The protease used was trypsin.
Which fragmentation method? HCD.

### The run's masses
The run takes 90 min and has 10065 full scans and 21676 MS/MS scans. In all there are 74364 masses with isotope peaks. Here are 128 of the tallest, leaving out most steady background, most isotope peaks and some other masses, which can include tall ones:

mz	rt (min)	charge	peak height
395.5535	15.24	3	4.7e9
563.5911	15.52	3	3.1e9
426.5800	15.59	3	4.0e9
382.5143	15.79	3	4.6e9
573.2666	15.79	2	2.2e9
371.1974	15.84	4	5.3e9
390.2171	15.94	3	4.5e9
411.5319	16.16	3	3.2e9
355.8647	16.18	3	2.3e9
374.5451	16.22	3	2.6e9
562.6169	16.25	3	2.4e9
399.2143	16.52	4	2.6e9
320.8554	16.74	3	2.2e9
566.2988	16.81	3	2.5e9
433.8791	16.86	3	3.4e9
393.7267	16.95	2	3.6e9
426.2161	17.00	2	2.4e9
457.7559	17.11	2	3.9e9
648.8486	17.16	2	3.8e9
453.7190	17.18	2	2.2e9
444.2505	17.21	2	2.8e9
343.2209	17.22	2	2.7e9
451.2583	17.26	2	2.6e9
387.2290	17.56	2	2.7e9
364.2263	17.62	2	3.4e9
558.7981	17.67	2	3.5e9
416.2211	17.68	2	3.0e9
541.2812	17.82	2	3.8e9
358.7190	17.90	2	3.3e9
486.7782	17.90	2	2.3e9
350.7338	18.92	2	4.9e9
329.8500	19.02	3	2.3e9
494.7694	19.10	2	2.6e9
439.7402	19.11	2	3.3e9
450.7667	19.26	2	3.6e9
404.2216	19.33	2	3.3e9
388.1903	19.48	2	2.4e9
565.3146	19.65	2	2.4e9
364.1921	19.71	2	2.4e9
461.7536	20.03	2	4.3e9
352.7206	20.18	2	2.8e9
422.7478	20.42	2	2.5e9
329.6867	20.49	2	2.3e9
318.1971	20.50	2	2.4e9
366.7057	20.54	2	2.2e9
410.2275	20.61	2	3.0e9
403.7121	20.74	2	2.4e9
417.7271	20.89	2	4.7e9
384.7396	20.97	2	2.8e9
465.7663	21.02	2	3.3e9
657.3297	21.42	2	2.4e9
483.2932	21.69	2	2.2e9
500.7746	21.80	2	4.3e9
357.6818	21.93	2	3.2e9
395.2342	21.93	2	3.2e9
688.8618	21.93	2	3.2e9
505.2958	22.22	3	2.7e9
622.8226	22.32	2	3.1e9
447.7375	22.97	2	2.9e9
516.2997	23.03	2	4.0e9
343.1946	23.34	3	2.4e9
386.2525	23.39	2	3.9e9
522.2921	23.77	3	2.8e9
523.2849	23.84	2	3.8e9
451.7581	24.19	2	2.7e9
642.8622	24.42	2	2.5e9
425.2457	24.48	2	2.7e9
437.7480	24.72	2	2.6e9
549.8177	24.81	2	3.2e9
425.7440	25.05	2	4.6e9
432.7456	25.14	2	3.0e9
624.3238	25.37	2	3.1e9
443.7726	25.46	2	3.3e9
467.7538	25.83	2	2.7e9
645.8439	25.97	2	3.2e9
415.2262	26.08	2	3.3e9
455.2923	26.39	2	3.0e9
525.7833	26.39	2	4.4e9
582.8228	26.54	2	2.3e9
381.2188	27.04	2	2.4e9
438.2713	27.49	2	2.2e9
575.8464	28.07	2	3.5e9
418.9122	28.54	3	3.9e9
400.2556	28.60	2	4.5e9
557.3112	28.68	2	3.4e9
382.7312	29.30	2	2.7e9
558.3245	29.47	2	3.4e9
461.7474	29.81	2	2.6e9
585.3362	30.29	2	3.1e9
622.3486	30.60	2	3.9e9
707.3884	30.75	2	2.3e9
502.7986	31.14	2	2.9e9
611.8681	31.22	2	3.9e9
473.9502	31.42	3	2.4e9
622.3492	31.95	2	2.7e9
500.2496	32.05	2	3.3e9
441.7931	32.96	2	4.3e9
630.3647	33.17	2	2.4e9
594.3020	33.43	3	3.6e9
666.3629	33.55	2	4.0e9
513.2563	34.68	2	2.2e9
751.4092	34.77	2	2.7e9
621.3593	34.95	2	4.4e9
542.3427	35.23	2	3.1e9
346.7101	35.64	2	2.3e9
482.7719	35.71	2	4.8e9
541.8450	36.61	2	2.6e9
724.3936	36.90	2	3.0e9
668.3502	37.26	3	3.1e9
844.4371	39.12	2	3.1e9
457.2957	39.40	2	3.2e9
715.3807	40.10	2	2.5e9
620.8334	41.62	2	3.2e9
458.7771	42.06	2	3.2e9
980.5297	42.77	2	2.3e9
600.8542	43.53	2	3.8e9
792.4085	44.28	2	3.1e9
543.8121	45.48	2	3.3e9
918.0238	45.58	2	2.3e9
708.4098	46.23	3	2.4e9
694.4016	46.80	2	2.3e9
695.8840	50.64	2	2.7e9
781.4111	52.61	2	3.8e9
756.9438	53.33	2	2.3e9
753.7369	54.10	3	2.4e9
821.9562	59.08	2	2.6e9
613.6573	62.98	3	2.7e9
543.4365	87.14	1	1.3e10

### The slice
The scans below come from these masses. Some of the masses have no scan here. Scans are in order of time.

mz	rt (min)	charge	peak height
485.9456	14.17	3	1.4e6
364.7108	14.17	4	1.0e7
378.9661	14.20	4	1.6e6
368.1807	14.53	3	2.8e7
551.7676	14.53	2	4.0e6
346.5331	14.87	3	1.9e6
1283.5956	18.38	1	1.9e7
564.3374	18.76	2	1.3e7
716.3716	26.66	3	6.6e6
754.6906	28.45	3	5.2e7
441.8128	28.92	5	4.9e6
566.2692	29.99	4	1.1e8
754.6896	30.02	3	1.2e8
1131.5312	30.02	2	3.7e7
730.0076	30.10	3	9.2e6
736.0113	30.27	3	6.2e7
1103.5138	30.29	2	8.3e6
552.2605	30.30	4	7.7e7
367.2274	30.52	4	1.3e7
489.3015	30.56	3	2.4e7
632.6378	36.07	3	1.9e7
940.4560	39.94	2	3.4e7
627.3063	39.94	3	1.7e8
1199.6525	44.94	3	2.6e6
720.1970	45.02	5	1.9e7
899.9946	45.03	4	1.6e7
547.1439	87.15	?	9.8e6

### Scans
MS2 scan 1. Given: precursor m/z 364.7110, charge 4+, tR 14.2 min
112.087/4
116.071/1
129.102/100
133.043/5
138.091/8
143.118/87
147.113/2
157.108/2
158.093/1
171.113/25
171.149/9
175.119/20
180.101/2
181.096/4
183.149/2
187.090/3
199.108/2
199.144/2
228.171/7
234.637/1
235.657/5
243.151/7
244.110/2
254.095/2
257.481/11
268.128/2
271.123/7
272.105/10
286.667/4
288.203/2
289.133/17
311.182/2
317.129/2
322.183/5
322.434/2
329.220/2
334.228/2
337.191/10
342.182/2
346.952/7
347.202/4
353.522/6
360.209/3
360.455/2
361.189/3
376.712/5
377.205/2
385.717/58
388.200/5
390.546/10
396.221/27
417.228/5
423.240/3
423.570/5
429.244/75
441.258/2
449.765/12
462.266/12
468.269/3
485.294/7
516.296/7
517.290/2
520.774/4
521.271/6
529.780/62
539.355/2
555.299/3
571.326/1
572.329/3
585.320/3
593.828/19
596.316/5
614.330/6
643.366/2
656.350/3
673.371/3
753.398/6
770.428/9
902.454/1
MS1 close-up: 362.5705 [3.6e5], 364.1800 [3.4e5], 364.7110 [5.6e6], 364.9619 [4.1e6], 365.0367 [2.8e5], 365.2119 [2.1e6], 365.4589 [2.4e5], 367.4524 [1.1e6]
Peptide: AVVKC(+57.02)KPTSPGRR (99%)
Peak annotations: 112.087 immonium R-NH3, 133.043 immonium C(cam), 143.118 a2, 157.108 y1-H2O, 158.093 y1-NH3, 171.113 b2, 171.149 VV-CO internal, 175.119 y1, 181.096 PT-H2O internal, 199.108 PT internal, 199.144 VV internal, 228.171 VK internal, 234.637 y4-NH3++, 243.151 y4++, 257.481 y7+++, 286.667 y5++, 289.133 KC(+57.02) internal, 311.182 PGR internal, 322.183 y11++++, 322.434 y11++++ isotope, 337.191 y6++, 346.952 y12++++, 347.202 y12++++ isotope, 353.522 y9+++, 360.209 precursor-H2O++++, 360.455 precursor-NH3++++, 376.712 y7-H2O++, 377.205 y7-NH3++, 385.717 y7++, 388.200 VKC(+57.02) internal, 396.221 y10+++, 417.228 KC(+57.02)K internal, 429.244 y11+++, 449.765 y8++, 462.266 y12+++, 468.269 y4-NH3, 485.294 y4, 516.296 VKC(+57.02)K internal, 520.774 y9-H2O++, 521.271 y9-NH3++, 529.780 y9++, 555.299 y5-NH3, 572.329 y5, 585.320 y10-NH3++, 593.828 y10++, 596.316 PTSPGR internal, 643.366 y11++, 656.350 y6-NH3, 673.371 y6, 753.398 y7-NH3, 770.428 y7

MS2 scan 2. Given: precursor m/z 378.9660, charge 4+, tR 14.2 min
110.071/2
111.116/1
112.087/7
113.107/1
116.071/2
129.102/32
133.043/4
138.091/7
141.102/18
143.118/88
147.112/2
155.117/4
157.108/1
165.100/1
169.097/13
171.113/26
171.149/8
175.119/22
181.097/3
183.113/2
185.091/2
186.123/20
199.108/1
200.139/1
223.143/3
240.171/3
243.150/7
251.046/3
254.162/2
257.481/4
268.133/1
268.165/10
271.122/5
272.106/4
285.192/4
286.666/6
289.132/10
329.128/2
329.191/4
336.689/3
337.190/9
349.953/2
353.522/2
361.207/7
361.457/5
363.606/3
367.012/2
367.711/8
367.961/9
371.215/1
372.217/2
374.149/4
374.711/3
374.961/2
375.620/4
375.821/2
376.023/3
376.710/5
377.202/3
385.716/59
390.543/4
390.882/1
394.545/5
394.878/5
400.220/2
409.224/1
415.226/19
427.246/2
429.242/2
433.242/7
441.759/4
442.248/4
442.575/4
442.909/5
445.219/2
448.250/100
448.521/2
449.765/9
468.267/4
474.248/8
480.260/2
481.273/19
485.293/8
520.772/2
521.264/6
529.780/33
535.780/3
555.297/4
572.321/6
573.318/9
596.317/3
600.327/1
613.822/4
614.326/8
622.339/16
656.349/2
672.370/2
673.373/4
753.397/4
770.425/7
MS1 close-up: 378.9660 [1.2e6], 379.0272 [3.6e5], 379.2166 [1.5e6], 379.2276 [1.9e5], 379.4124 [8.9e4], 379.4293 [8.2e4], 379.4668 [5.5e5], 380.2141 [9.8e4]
Relative to scan 1, this peptide measures about 57.02 Da heavier. Recurring here: that scan's y6, y6++, y7, y7++, y7+++, y8++, y9++ and y9+++. Moved by the same mass, divided by the ion's charge: that scan's y10++ to 622.339, y10+++ to 415.226, y11+++ to 448.250, y12+++ to 481.273, y12++++ to 361.207.
Peptide: AVVK(+57.02)C(+57.02)KPTSPGRR (85%)
Peak annotations: 112.087 immonium R-NH3, 133.043 immonium C(cam), 143.118 a2, 157.108 y1-H2O, 171.113 b2, 175.119 y1, 181.097 PT-H2O internal, 185.091 SP internal, 199.108 PT internal, 243.150 y4++, 257.481 y7+++, 285.192 VK(+57.02) internal, 286.666 y5++, 289.132 C(+57.02)K internal, 337.190 y6++, 353.522 y9+++, 361.207 y12++++, 361.457 y12++++ isotope, 371.215 y3-NH3, 372.217 b6++, 374.711 precursor-NH3++++, 374.961 precursor-NH3++++ isotope, 376.710 y7-H2O++, 377.202 y7-NH3++, 385.716 y7++, 394.878 b11+++, 415.226 y10+++, 445.219 VK(+57.02)C(+57.02) internal, 448.250 y11+++, 449.765 y8++, 468.267 y4-NH3, 474.248 K(+57.02)C(+57.02)K internal, 481.273 y12+++, 485.293 y4, 520.772 y9-H2O++, 521.264 y9-NH3++, 529.780 y9++, 555.297 y5-NH3, 572.321 y5, 573.318 VK(+57.02)C(+57.02)K internal, 596.317 PTSPGR internal, 613.822 y10-NH3++, 622.339 y10++, 656.349 y6-NH3, 673.373 y6, 753.397 y7-NH3, 770.425 y7

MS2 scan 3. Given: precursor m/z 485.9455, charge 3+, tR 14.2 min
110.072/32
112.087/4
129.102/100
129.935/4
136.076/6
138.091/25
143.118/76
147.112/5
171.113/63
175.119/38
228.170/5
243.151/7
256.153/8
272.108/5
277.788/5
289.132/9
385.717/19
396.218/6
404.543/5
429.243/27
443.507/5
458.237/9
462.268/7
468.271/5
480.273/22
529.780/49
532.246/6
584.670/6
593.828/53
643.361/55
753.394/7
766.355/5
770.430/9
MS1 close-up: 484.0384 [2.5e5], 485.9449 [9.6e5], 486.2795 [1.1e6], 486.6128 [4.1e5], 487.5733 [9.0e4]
The same neutral mass as scan 1, at another charge and at about the same time. Recurring here: that scan's y7, y7++, y9++, y10++, y10+++, y11++, y11+++ and y12+++.
Peptide: AVVKC(+57.02)KPTSPGRR (99%)
Peak annotations: 112.087 immonium R-NH3, 143.118 a2, 171.113 b2, 175.119 y1, 228.170 VK internal, 243.151 y4++, 289.132 KC(+57.02) internal, 385.717 y7++, 396.218 y10+++, 429.243 y11+++, 462.268 y12+++, 468.271 y4-NH3, 480.273 precursor-NH3+++, 529.780 y9++, 593.828 y10++, 643.361 y11++, 753.394 y7-NH3, 770.430 y7

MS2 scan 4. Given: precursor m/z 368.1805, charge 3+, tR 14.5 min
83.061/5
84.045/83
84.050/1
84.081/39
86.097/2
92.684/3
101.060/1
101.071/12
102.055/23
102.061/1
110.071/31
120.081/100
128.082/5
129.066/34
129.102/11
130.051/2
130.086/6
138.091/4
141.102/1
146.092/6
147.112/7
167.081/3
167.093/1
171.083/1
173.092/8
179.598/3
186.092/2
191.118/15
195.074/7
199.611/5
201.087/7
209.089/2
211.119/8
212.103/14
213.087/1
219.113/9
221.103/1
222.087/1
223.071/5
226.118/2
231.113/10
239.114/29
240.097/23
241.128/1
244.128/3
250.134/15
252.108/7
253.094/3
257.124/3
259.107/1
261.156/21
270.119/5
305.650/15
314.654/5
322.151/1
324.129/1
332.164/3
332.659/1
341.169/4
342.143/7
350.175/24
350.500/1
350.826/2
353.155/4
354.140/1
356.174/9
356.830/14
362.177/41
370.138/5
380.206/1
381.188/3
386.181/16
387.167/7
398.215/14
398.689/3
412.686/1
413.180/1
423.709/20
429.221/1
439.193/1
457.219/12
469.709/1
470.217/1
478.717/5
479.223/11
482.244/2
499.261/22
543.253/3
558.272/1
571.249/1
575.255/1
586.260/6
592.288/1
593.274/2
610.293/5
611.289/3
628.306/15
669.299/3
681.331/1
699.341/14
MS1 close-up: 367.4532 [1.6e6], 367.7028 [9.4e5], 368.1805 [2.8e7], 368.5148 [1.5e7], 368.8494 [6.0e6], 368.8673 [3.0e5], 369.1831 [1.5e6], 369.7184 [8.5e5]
Peptide: QQFAETHNK (99%)
Peak annotations: 84.045 immonium E-H2O, 84.081 immonium K-NH3, 101.071 a1, 102.055 immonium E, 110.071 immonium H, 120.081 immonium F, 129.102 y1-H2O, 130.086 y1-NH3, 147.112 y1, 173.092 AE-CO internal, 191.118 FA-CO internal, 199.611 y3++, 201.087 AE internal, 219.113 FA internal, 239.114 b2-H2O, 240.097 b2-NH3, 241.128 y4-H2O++, 244.128 y2-NH3, 250.134 y4++, 252.108 HN internal, 257.124 b2, 261.156 y2, 305.650 y5-H2O++, 314.654 y5++, 341.169 y6-H2O++, 350.175 y6++, 353.155 THN internal, 362.177 precursor-H2O+++, 380.206 y3-H2O, 381.188 y3-NH3, 386.181 b3-H2O, 387.167 b3-NH3, 398.215 y3, 412.686 b7-H2O++, 413.180 b7-NH3++, 423.709 y7++, 439.193 AETH internal, 457.219 b4-H2O, 469.709 b8-H2O++, 478.717 b8++, 479.223 y8-NH3++, 499.261 y4, 586.260 b5-H2O, 610.293 y5-H2O, 628.306 y5, 681.331 y6-H2O, 699.341 y6

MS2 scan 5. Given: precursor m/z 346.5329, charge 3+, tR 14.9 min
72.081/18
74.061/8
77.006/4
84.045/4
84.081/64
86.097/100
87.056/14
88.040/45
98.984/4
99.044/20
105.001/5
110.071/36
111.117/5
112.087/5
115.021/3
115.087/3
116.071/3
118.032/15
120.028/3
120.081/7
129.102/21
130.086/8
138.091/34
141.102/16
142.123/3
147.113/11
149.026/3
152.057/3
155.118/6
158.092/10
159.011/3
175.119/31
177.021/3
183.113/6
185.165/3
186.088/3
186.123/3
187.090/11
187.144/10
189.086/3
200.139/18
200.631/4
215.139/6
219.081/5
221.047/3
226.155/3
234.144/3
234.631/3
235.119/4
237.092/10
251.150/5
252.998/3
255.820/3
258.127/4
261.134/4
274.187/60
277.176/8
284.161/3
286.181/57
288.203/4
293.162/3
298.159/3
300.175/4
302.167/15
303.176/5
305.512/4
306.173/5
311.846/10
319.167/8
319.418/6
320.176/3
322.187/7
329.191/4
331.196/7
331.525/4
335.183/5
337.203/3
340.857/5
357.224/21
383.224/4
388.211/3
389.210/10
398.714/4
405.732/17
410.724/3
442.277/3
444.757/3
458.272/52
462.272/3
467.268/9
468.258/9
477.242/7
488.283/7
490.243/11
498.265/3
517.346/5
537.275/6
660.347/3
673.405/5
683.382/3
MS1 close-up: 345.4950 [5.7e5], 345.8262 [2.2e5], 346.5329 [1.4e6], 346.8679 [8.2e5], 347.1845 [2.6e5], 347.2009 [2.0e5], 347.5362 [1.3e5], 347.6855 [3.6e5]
Peptide: NLHK(+57.02)VDVR (85%)
Peak annotations: 72.081 immonium V, 86.097 immonium L/I, 87.056 a1, 88.040 immonium D, 110.071 immonium H, 112.087 immonium R-NH3, 158.092 y1-NH3, 175.119 y1, 200.139 a2, 274.187 y2, 337.203 y5++, 340.857 precursor-NH3+++, 389.210 y3, 405.732 y6++, 462.272 y7++, 488.283 y4, 537.275 HK(+57.02)VD internal, 673.405 y5

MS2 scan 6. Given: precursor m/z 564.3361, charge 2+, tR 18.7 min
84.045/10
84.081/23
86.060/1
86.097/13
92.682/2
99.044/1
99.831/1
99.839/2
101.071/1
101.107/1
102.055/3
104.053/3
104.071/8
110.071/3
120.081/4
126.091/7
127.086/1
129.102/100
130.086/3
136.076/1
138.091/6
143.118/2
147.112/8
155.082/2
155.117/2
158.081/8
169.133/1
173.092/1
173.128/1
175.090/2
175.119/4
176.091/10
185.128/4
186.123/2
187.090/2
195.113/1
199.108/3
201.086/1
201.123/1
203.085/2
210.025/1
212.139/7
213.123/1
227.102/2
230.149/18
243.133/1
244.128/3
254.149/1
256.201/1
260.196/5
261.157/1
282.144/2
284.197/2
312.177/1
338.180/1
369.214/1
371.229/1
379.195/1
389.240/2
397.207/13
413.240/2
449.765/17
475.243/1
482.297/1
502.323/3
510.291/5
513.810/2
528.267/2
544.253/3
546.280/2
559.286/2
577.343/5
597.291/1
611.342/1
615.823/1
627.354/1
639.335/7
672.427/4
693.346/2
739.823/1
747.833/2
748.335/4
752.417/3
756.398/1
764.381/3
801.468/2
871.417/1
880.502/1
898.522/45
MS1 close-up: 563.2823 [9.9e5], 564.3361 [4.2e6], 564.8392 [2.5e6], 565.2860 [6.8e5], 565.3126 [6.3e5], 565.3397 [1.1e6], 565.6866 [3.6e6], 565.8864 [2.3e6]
Peptide: TKPEK(+42.01)LELK (45%) / TKPEK(+42.01)IEIK (45%)
Peak annotations (best match): 84.045 immonium E-H2O, 84.081 immonium K-NH3, 86.097 immonium L/I, 101.107 immonium K, 102.055 immonium E, 126.091 immonium K(ac)-NH3, 129.102 y1-H2O, 130.086 y1-NH3, 143.118 immonium K(ac), 147.112 y1, 212.139 b2-H2O, 213.123 b2-NH3, 230.149 b2, 260.196 y2, 371.229 y3-H2O, 379.195 PEK(+42.01)-H2O internal, 389.240 y3, 397.207 PEK(+42.01) internal, 413.240 EK(+42.01)L internal, 449.765 y7++, 502.323 y4, 510.291 PEK(+42.01)L internal, 513.810 y8++, 639.335 PEK(+42.01)LE internal, 672.427 y5, 752.417 PEK(+42.01)LEL internal, 801.468 y6, 898.522 y7

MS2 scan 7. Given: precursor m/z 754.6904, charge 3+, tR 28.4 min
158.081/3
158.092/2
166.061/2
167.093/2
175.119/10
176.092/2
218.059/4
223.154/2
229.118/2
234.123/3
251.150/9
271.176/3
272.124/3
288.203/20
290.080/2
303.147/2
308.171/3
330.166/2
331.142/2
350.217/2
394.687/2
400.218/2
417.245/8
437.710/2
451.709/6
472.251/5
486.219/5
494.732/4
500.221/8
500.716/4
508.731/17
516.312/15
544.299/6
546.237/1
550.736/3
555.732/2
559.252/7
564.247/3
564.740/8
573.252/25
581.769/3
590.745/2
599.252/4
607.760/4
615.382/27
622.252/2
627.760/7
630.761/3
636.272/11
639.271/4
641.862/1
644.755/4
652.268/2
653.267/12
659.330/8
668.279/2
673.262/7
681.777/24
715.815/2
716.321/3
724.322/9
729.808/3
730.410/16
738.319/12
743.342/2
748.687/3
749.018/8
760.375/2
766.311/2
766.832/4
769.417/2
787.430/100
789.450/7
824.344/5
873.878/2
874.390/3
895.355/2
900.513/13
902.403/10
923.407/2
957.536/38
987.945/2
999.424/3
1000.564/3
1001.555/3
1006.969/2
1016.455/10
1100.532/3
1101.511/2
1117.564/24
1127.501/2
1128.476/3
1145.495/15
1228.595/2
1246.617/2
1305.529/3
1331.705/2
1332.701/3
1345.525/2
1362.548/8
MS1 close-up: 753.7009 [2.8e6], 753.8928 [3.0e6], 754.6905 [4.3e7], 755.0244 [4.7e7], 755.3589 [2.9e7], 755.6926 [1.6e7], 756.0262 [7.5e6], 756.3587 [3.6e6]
Peptide: LHVH(+57.02)DENNEC(+57.02)GIGDVVEIR (70%)
Peak annotations: 158.092 y1-NH3, 175.119 y1, 218.059 C(+57.02)G internal, 223.154 a2, 229.118 VE internal, 251.150 b2, 271.176 y2-NH3, 272.124 GDV internal, 288.203 y2, 290.080 EC(+57.02) internal, 330.166 b5++, 331.142 C(+57.02)GI internal, 350.217 b3, 394.687 b6++, 400.218 y3-NH3, 417.245 y3, 451.709 b7++, 500.221 b8-NH3++, 508.731 b8++, 516.312 y4, 544.299 b4, 564.247 b9-H2O++, 564.740 b9-NH3++, 573.252 b9++, 615.382 y5, 644.755 b10-NH3++, 653.267 b10++, 659.330 b5, 673.262 b11-NH3++, 681.777 b11++, 729.808 b12-NH3++, 730.410 y6, 738.319 b12++, 748.687 precursor-H2O+++, 749.018 precursor-NH3+++, 766.832 b13++, 769.417 y7-H2O, 787.430 y7, 824.344 b14++, 873.878 b15++, 900.513 y8, 902.403 b7, 923.407 b16++, 957.536 y9, 999.424 b8-NH3, 1016.455 b8, 1100.532 y10-NH3, 1117.564 y10, 1128.476 b9-NH3, 1145.495 b9, 1228.595 y11-H2O, 1246.617 y11, 1305.529 b10, 1345.525 b11-NH3, 1362.548 b11

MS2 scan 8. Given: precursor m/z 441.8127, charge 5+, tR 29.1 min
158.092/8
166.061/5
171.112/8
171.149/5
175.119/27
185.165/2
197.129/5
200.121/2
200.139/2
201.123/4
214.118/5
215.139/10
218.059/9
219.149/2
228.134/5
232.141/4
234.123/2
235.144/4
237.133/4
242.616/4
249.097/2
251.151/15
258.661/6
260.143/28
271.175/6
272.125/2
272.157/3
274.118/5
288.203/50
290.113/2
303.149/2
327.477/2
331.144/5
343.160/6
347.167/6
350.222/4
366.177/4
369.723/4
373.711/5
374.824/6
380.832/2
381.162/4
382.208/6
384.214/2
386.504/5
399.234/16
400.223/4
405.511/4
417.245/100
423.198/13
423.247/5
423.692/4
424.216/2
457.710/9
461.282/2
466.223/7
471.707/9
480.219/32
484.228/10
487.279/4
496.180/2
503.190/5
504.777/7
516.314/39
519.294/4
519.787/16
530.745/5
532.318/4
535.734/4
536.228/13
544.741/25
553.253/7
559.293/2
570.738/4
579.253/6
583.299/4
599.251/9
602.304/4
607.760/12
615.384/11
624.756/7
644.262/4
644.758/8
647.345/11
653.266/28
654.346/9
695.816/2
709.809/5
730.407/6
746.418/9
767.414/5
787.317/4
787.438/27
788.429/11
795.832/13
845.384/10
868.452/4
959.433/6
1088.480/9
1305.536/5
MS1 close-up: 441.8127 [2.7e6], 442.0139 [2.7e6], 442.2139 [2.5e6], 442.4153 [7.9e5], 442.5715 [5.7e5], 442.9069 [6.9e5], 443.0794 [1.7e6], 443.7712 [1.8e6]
Peptide: LHVHDENNEC(+57.02)GIGDVVEIR (99%)
Peak annotations: 158.092 y1-NH3, 171.112 GI internal, 175.119 y1, 200.121 y3-H2O++, 218.059 C(+57.02)G internal, 228.134 GIG internal, 237.133 HV internal, 251.151 b2, 258.661 y4++, 271.175 y2-NH3, 272.125 GDV internal, 288.203 y2, 331.144 C(+57.02)GI internal, 343.160 GIGD internal, 350.222 b3, 366.177 b6++, 399.234 y3-H2O, 400.223 y3-NH3, 417.245 y3, 423.198 b7++, 471.707 b8-NH3++, 480.219 b8++, 487.279 b4, 496.180 HDEN internal, 516.314 y4, 535.734 b9-H2O++, 536.228 b9-NH3++, 544.741 b9++, 559.293 y10++, 602.304 b5, 615.384 y5, 624.756 b10++, 644.262 b11-H2O++, 644.758 b11-NH3++, 653.266 b11++, 709.809 b12++, 730.407 y6, 787.317 b14-NH3++, 787.438 y7, 795.832 b14++, 845.384 b7, 959.433 b8, 1088.480 b9, 1305.536 b11

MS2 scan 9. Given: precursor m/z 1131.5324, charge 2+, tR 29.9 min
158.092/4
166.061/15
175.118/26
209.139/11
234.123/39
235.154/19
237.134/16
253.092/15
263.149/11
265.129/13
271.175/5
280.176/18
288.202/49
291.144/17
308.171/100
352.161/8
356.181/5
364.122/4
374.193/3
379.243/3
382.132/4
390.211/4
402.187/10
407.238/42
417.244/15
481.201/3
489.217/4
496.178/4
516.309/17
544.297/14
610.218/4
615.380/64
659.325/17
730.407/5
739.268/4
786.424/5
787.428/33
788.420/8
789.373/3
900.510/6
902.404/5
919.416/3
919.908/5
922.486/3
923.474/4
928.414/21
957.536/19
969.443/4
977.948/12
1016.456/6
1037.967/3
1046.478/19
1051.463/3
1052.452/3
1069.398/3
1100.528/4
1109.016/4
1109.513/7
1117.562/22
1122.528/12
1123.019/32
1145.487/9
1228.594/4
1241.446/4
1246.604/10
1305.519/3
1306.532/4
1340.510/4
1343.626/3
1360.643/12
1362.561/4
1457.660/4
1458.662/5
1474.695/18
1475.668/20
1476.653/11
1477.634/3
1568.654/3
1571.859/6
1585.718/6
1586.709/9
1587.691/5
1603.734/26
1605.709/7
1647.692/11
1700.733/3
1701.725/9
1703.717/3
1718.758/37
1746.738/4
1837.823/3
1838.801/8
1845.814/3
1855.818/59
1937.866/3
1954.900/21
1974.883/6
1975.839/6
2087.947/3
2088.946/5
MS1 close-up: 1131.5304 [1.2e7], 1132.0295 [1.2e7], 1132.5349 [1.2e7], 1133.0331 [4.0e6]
Compared with scan 8, the neutral mass is about 57.02 Da heavier. The peaks in common include that scan's y1, y2, y3, y4, y5, y6 and y7. Moved by the same mass: that scan's b2 to 308.171, b3 to 407.238, b4 to 544.297, b5 to 659.325, b7 to 902.404.
Peptide: (+57.02)-LHVHDENNEC(+57.02)GIGDVVEIR (90%)
Peak annotations: 158.092 y1-NH3, 175.118 y1, 209.139 HV-CO internal, 237.134 HV internal, 253.092 HD internal, 271.175 y2-NH3, 280.176 a2, 288.202 y2, 308.171 b2, 352.161 VHD internal, 364.122 HDE-H2O internal, 374.193 HVH internal, 379.243 a3, 382.132 HDE internal, 407.238 b3, 417.244 y3, 481.201 VHDE internal, 489.217 HVHD internal, 496.178 HDEN internal, 516.309 y4, 544.297 b4, 615.380 y5, 659.325 b5, 730.407 y6, 787.428 y7, 900.510 y8, 902.404 b7, 919.416 y16-H2O++, 919.908 y16-NH3++, 928.414 y16++, 957.536 y9, 969.443 y17-NH3++, 977.948 y17++, 1016.456 b8, 1037.967 y18-NH3++, 1046.478 y18++, 1100.528 y10-NH3, 1117.562 y10, 1122.528 precursor-H2O++, 1123.019 precursor-NH3++, 1145.487 b9, 1228.594 y11-H2O, 1246.604 y11, 1305.519 b10, 1306.532 b10 isotope, 1343.626 y12-NH3, 1360.643 y12, 1457.660 y13-NH3, 1458.662 y13-NH3 isotope, 1474.695 y13, 1585.718 y14-H2O, 1586.709 y14-NH3, 1603.734 y14, 1647.692 b14, 1700.733 y15-H2O, 1701.725 y15-NH3, 1718.758 y15, 1746.738 b15, 1837.823 y16-H2O, 1838.801 y16-NH3, 1845.814 b16, 1855.818 y16, 1937.866 y17-NH3, 1954.900 y17, 2087.947 b18, 2088.946 b18 isotope

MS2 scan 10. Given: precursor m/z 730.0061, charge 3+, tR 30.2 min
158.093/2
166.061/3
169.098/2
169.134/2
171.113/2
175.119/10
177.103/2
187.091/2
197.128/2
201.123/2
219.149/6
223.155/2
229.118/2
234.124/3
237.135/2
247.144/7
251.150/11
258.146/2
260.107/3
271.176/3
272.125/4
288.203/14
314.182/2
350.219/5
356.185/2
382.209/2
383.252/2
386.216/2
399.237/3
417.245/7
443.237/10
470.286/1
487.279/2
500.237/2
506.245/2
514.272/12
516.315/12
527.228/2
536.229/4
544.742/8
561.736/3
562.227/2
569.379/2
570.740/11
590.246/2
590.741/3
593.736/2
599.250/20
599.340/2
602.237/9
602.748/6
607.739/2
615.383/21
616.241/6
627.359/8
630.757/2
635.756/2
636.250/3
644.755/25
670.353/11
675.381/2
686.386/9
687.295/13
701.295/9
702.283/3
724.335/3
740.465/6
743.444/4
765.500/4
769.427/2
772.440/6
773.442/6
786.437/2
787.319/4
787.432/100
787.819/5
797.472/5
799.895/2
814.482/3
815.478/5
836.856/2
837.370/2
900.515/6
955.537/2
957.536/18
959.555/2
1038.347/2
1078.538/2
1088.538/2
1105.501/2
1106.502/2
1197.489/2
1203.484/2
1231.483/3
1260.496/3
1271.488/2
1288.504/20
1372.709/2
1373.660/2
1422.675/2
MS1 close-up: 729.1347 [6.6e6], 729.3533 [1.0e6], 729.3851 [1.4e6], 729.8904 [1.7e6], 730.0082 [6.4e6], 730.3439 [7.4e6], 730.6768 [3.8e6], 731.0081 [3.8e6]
Peptide: LHVHDENN(-17.03)EC(+57.02)GIGDVVEIR (35%) / LHVHDEN(-17.03)NEC(+57.02)GIGDVVEIR (35%)
Peak annotations (best match): 158.093 y1-NH3, 171.113 GI internal, 175.119 y1, 201.123 VE-CO internal, 223.155 a2, 229.118 VE internal, 237.135 HV internal, 251.150 b2, 271.176 y2-NH3, 272.125 GDV internal, 288.203 y2, 350.219 b3, 399.237 y3-H2O, 417.245 y3, 487.279 b4, 516.315 y4, 527.228 b9-H2O++, 536.229 b9++, 615.383 y5, 616.241 b10++, 635.756 b11-H2O++, 644.755 b11++, 701.295 b12++, 724.335 precursor-NH3+++, 769.427 y7-H2O, 787.319 b14++, 787.432 y7, 787.819 b14++ isotope, 836.856 b15++, 900.515 y8, 957.536 y9, 1203.484 a10, 1231.483 b10, 1288.504 b11

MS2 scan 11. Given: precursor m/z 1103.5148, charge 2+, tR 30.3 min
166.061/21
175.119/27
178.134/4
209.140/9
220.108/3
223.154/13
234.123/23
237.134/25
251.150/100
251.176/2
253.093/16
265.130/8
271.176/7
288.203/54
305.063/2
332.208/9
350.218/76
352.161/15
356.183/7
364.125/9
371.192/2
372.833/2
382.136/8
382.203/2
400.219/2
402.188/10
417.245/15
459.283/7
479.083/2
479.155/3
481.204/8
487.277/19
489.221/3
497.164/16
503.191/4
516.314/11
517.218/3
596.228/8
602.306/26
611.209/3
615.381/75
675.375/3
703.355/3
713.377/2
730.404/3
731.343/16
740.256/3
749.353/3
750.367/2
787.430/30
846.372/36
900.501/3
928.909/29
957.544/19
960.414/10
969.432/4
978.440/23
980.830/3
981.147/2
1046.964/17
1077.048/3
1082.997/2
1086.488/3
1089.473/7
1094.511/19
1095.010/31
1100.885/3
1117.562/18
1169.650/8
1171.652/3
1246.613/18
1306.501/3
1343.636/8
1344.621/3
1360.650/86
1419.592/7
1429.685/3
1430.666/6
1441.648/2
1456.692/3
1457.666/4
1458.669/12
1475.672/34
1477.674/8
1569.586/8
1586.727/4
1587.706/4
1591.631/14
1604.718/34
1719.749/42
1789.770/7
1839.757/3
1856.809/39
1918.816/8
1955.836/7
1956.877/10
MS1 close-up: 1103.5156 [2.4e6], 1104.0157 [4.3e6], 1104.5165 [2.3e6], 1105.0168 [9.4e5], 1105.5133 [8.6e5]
Against scan 8, the neutral mass is about 0.99 Da heavier. Recurring here: scan 8's b5, y1, y2, y3, y4, y5, y6 and y7. Moved by the same mass: that scan's b7 to 846.372, b8 to 960.414, b11 to 1306.501.
Peptide: LHVHDEN(+0.98)NEC(+57.02)GIGDVVEIR (99%)
Peak annotations: 175.119 y1, 209.140 HV-CO internal, 223.154 a2, 237.134 HV internal, 251.150 b2, 253.093 HD internal, 271.176 y2-NH3, 288.203 y2, 332.208 b3-H2O, 350.218 b3, 352.161 VHD internal, 364.125 HDE-H2O internal, 371.192 GDVV internal, 382.136 HDE internal, 400.219 y3-NH3, 417.245 y3, 459.283 a4, 481.204 VHDE internal, 487.277 b4, 489.221 HVHD internal, 497.164 HDEN(+0.98) internal, 516.314 y4, 602.306 b5, 615.381 y5, 703.355 a6, 713.377 y6-NH3, 730.404 y6, 731.343 b6, 787.430 y7, 846.372 b7, 900.501 y8, 928.909 y16++, 957.544 y9, 960.414 b8, 969.432 y17-H2O++, 978.440 y17++, 1046.964 y18++, 1094.511 precursor-H2O++, 1095.010 precursor-NH3++, 1117.562 y10, 1246.613 y11, 1306.501 b11, 1343.636 y12-NH3, 1360.650 y12, 1419.592 b12, 1457.666 y13-H2O, 1458.669 y13-NH3, 1475.672 y13, 1586.727 y14-H2O, 1587.706 y14-NH3, 1591.631 b14, 1604.718 y14, 1719.749 y15, 1789.770 b16, 1839.757 y16-NH3, 1856.809 y16, 1918.816 b17

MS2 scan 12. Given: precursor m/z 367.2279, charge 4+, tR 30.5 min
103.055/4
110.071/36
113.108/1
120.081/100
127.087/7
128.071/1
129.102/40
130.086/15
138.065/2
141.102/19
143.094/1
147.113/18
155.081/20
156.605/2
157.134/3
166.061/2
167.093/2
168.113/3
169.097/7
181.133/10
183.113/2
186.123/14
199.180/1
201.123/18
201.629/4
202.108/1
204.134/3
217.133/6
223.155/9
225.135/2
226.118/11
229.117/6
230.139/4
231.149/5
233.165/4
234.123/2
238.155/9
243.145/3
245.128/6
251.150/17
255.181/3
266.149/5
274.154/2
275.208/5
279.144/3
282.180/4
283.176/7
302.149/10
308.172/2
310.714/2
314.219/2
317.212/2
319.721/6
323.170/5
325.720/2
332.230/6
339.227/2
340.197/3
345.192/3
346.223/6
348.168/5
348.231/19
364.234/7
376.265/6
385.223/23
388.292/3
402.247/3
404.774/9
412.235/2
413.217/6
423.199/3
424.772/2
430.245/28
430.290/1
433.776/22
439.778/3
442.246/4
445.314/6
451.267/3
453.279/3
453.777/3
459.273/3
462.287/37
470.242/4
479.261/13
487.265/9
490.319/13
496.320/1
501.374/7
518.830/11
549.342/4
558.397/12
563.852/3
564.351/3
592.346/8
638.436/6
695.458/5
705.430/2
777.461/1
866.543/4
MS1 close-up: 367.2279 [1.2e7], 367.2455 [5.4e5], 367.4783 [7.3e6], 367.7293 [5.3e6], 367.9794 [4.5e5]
Peptide: (+57.02)-KGPFIDLHLLKK (75%) / K(+57.02)GPFIDLHLLKK (10%) / KGPFIDLHLLK(+57.02)K (5%)
Peak annotations (best match): 110.071 immonium H, 120.081 immonium F, 129.102 y1-H2O, 130.086 y1-NH3, 147.113 y1, 186.123 b1, 225.135 b2-H2O, 226.118 b2-NH3, 243.145 b2, 275.208 y2, 302.149 GPF internal, 319.721 y5++, 323.170 b3-NH3, 340.197 b3, 364.234 LHL internal, 376.265 y6++, 388.292 y3, 424.772 y7-H2O++, 433.776 y7++, 459.273 a4, 470.242 b4-NH3, 479.261 IDLH internal, 487.265 b4, 490.319 y8++, 501.374 y4, 563.852 y9++, 564.351 y9++ isotope, 638.436 y5, 866.543 y7

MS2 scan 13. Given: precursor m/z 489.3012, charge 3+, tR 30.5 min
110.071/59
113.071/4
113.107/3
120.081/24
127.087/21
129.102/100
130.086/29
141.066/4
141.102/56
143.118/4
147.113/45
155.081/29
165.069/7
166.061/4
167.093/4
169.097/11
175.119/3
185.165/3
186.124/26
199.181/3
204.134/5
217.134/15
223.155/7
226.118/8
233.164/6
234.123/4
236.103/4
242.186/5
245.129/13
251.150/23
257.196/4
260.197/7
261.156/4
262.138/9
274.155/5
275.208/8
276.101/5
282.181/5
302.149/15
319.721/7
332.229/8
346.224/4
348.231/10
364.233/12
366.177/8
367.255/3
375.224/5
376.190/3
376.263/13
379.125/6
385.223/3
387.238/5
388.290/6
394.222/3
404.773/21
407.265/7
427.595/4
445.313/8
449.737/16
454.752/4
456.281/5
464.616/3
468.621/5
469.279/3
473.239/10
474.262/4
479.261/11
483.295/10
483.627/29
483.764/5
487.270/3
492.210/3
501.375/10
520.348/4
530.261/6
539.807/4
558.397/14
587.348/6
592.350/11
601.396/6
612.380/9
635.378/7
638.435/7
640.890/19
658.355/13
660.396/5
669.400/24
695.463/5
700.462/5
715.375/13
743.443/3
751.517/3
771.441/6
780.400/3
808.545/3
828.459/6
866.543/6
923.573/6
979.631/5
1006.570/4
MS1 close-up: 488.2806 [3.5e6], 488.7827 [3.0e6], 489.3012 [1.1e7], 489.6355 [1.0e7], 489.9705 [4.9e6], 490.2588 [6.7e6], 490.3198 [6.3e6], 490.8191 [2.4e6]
Peptide: K(+57.02)GPFIDLHLLKK (45%) / (+57.02)-KGPFIDLHLLKK (25%)
Peak annotations (best match): 110.071 immonium H, 113.071 b2-H2O++, 120.081 immonium F, 129.102 y1-H2O, 130.086 y1-NH3, 147.113 y1, 226.118 b2-NH3, 257.196 y2-H2O, 275.208 y2, 302.149 GPF internal, 319.721 y5++, 364.233 LHL internal, 366.177 DLH internal, 376.190 FID internal, 376.263 y6++, 388.290 y3, 427.595 y11+++, 473.239 PFID internal, 474.262 b8-H2O++, 479.261 IDLH internal, 483.295 precursor-H2O+++, 483.627 precursor-NH3+++, 487.270 b4, 501.375 y4, 539.807 b9++, 587.348 b10-H2O++, 612.380 y10++, 638.435 y5, 640.890 y11++, 660.396 b11++, 715.375 b6, 751.517 y6, 828.459 b7, 866.543 y7, 979.631 y8

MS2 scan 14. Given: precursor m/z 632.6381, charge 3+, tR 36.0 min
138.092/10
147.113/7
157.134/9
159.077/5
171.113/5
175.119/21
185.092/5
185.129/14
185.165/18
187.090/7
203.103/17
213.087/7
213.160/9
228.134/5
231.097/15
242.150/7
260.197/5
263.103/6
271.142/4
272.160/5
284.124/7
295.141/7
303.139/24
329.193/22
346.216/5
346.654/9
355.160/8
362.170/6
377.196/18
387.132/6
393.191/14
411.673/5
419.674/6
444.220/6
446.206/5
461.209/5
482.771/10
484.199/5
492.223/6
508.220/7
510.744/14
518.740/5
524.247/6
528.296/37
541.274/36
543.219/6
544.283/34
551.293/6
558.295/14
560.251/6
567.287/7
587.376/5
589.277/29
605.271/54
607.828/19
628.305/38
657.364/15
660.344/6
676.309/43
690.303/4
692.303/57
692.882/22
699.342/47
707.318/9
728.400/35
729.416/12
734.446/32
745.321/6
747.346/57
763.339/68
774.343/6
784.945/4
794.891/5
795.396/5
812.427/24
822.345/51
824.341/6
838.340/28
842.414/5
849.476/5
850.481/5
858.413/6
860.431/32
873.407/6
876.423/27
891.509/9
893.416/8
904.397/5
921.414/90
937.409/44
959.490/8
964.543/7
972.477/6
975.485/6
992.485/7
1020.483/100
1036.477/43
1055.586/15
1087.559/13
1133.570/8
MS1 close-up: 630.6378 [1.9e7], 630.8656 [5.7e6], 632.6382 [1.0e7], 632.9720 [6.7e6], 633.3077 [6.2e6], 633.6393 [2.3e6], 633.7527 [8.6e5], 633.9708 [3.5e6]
Peptide: KGEMNFDVVIASPDAM(+15.99)R (99%)
Peak annotations: 175.119 y1, 271.142 y5-CH4SO++, 272.160 IAS internal, 284.124 PDA internal, 303.139 y5++, 329.193 y3-CH4SO, 346.654 y6++, 362.170 FDV internal, 393.191 y3, 411.673 b7++, 444.220 y4-CH4SO, 446.206 b4, 461.209 b8++, 508.220 y4, 510.744 b9++, 541.274 y5-CH4SO, 543.219 b5-NH3, 560.251 b5, 567.287 b10++, 605.271 y5, 628.305 y6-CH4SO, 692.303 y6, 699.342 y7-CH4SO, 707.318 b6, 763.339 y7, 812.427 y8-CH4SO, 822.345 b7, 858.413 y8-H2O, 876.423 y8, 893.416 a8, 921.414 b8, 975.485 y9, 992.485 a9, 1020.483 b9, 1133.570 b10

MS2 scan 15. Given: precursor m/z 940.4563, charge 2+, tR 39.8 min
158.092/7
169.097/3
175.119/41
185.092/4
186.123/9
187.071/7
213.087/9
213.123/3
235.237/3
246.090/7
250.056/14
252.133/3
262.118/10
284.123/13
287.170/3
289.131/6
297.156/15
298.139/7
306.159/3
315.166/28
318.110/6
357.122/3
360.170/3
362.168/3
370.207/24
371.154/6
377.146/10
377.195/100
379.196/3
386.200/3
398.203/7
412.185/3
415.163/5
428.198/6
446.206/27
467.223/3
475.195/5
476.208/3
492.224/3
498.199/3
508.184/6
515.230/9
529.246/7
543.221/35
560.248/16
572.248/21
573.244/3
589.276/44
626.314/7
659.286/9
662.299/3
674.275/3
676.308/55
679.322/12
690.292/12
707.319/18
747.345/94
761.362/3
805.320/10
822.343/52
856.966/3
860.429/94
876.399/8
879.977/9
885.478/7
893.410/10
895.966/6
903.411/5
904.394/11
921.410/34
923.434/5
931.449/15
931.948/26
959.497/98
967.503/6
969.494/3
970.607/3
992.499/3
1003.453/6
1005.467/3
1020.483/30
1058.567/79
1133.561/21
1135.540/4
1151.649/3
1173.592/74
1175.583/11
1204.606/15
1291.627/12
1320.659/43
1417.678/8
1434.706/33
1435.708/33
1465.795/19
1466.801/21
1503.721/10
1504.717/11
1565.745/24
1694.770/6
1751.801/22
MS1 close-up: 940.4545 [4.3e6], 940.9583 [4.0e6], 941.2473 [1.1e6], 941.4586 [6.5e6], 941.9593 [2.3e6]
Against scan 14, the neutral mass is about 15.99 Da lighter. The peaks in common include that scan's b4, b5, b6, b7, b8, b9, b10 and y1. Moved by the same mass: scan 14's y3 to 377.195, y4 to 492.224, y5 to 589.276, y6 to 676.308, y7 to 747.345.
Peptide: KGEMNFDVVIASPDAMR (99%)
Peak annotations: 158.092 y1-NH3, 169.097 b2-NH3, 175.119 y1, 185.092 SP internal, 186.123 b2, 187.071 GE internal, 213.087 PD internal, 246.090 MN internal, 262.118 NF internal, 284.123 PDA internal, 287.170 a3, 289.131 y2-NH3, 297.156 b3-H2O, 298.139 b3-NH3, 306.159 y2, 315.166 b3, 318.110 GEM internal, 360.170 y3-NH3, 362.168 FDV internal, 371.154 ASPD internal, 377.146 NFD internal, 377.195 y3, 415.163 PDAM internal, 428.198 b4-H2O, 446.206 b4, 475.195 y4-NH3, 492.224 y4, 508.184 MNFD internal, 543.221 b5-NH3, 560.248 b5, 572.248 y5-NH3, 589.276 y5, 659.286 y6-NH3, 676.308 y6, 679.322 a6, 690.292 b6-NH3, 707.319 b6, 747.345 y7, 805.320 b7-NH3, 822.343 b7, 860.429 y8, 876.399 y16++, 903.411 b8-H2O, 904.394 b8-NH3, 921.410 b8, 931.449 precursor-H2O++, 931.948 precursor-NH3++, 959.497 y9, 1003.453 b9-NH3, 1020.483 b9, 1058.567 y10, 1133.561 b10, 1173.592 y11, 1204.606 b11, 1291.627 b12, 1320.659 y12, 1417.678 y13-NH3, 1434.706 y13, 1435.708 y13 isotope, 1503.721 b14, 1504.717 b14 isotope, 1565.745 y14, 1694.770 y15, 1751.801 y16

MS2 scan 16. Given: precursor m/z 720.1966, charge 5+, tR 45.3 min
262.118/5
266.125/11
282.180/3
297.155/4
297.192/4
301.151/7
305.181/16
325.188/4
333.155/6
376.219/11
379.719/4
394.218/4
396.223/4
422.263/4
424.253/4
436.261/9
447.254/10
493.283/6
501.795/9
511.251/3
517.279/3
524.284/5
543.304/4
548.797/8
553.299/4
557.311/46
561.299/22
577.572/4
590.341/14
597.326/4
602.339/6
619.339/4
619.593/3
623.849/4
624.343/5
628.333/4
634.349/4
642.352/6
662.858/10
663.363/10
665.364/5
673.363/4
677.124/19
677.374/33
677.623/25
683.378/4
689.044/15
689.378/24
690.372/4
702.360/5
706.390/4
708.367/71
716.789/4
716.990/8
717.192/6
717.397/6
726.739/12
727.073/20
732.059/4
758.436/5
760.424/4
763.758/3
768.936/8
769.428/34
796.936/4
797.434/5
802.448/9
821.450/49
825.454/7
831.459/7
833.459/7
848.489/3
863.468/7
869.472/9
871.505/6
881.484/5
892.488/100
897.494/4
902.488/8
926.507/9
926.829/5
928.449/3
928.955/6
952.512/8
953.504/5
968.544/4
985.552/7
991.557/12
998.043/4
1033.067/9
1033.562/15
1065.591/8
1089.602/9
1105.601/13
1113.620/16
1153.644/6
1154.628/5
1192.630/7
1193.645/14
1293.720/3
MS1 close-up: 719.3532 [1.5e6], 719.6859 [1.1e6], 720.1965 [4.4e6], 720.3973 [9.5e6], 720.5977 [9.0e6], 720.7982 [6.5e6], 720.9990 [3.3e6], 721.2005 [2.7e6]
Peptide: HQKPVPALNQPGGIVEKEAAIQVSNVAIFNAATGK (99%)
Peak annotations: 262.118 FN internal, 266.125 b2, 282.180 PAL internal, 301.151 VSN internal, 305.181 y3, 325.188 PGGI internal, 333.155 FNA internal, 376.219 y4, 379.719 b7++, 394.218 b3, 396.223 PALN internal, 424.253 PGGIV internal, 436.261 b8++, 447.254 y5, 493.283 b9++, 524.284 PALNQ internal, 548.797 b10-NH3++, 553.299 y11++, 557.311 b10++, 561.299 y6, 590.341 b5, 597.326 b11-NH3++, 634.349 b12++, 662.858 b13++, 663.363 b13++ isotope, 665.364 b19+++, 689.044 b20+++, 689.378 b20+++ isotope, 708.367 y7, 716.789 precursor-NH3^5, 716.990 precursor-NH3^5 isotope, 717.192 precursor-NH3^5 2nd isotope, 717.397 precursor-NH3^5 3rd isotope, 726.739 b21+++, 727.073 b21+++ isotope, 758.436 b7, 760.424 b15-NH3++, 768.936 b15++, 769.428 b22+++, 802.448 y16++, 821.450 y8, 831.459 b24+++, 833.459 b16++, 869.472 b25+++, 892.488 y9, 902.488 y18++, 953.504 b18-NH3++, 985.552 b9, 991.557 y10, 1033.067 b20++, 1033.562 b20++ isotope, 1089.602 b21++, 1105.601 y11, 1113.620 b10, 1153.644 b22++, 1192.630 y12, 1193.645 b11-NH3

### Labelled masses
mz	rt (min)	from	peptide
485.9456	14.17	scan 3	AVVKC(+57.02)KPTSPGRR
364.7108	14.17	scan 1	AVVKC(+57.02)KPTSPGRR
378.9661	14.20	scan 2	AVVK(+57.02)C(+57.02)KPTSPGRR
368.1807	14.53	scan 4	QQFAETHNK
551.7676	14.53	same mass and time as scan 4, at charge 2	QQFAETHNK
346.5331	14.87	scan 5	NLHK(+57.02)VDVR
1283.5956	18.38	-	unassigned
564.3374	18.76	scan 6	TKPEK(+42.01)LELK (I or L uncertain)
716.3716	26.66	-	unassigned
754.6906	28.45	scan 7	LHVH(+57.02)DENNEC(+57.02)GIGDVVEIR (uncertain)
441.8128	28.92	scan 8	LHVHDENNEC(+57.02)GIGDVVEIR
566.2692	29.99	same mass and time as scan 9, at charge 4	(+57.02)-LHVHDENNEC(+57.02)GIGDVVEIR
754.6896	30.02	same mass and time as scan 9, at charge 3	(+57.02)-LHVHDENNEC(+57.02)GIGDVVEIR
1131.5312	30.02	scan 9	(+57.02)-LHVHDENNEC(+57.02)GIGDVVEIR
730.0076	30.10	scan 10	LHVHDENN(-17.03)EC(+57.02)GIGDVVEIR (only a guess)
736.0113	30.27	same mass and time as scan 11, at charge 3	LHVHDEN(+0.98)NEC(+57.02)GIGDVVEIR
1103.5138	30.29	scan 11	LHVHDEN(+0.98)NEC(+57.02)GIGDVVEIR
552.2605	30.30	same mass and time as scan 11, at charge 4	LHVHDEN(+0.98)NEC(+57.02)GIGDVVEIR
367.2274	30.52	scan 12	(+57.02)-KGPFIDLHLLKK (site uncertain)
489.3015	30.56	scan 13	K(+57.02)GPFIDLHLLKK (only a guess)
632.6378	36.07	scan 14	KGEMNFDVVIASPDAM(+15.99)R
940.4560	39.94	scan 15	KGEMNFDVVIASPDAMR
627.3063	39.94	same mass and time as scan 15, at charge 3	KGEMNFDVVIASPDAMR
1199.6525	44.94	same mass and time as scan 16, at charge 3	HQKPVPALNQPGGIVEKEAAIQVSNVAIFNAATGK
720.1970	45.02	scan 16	HQKPVPALNQPGGIVEKEAAIQVSNVAIFNAATGK
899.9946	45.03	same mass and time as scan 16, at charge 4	HQKPVPALNQPGGIVEKEAAIQVSNVAIFNAATGK
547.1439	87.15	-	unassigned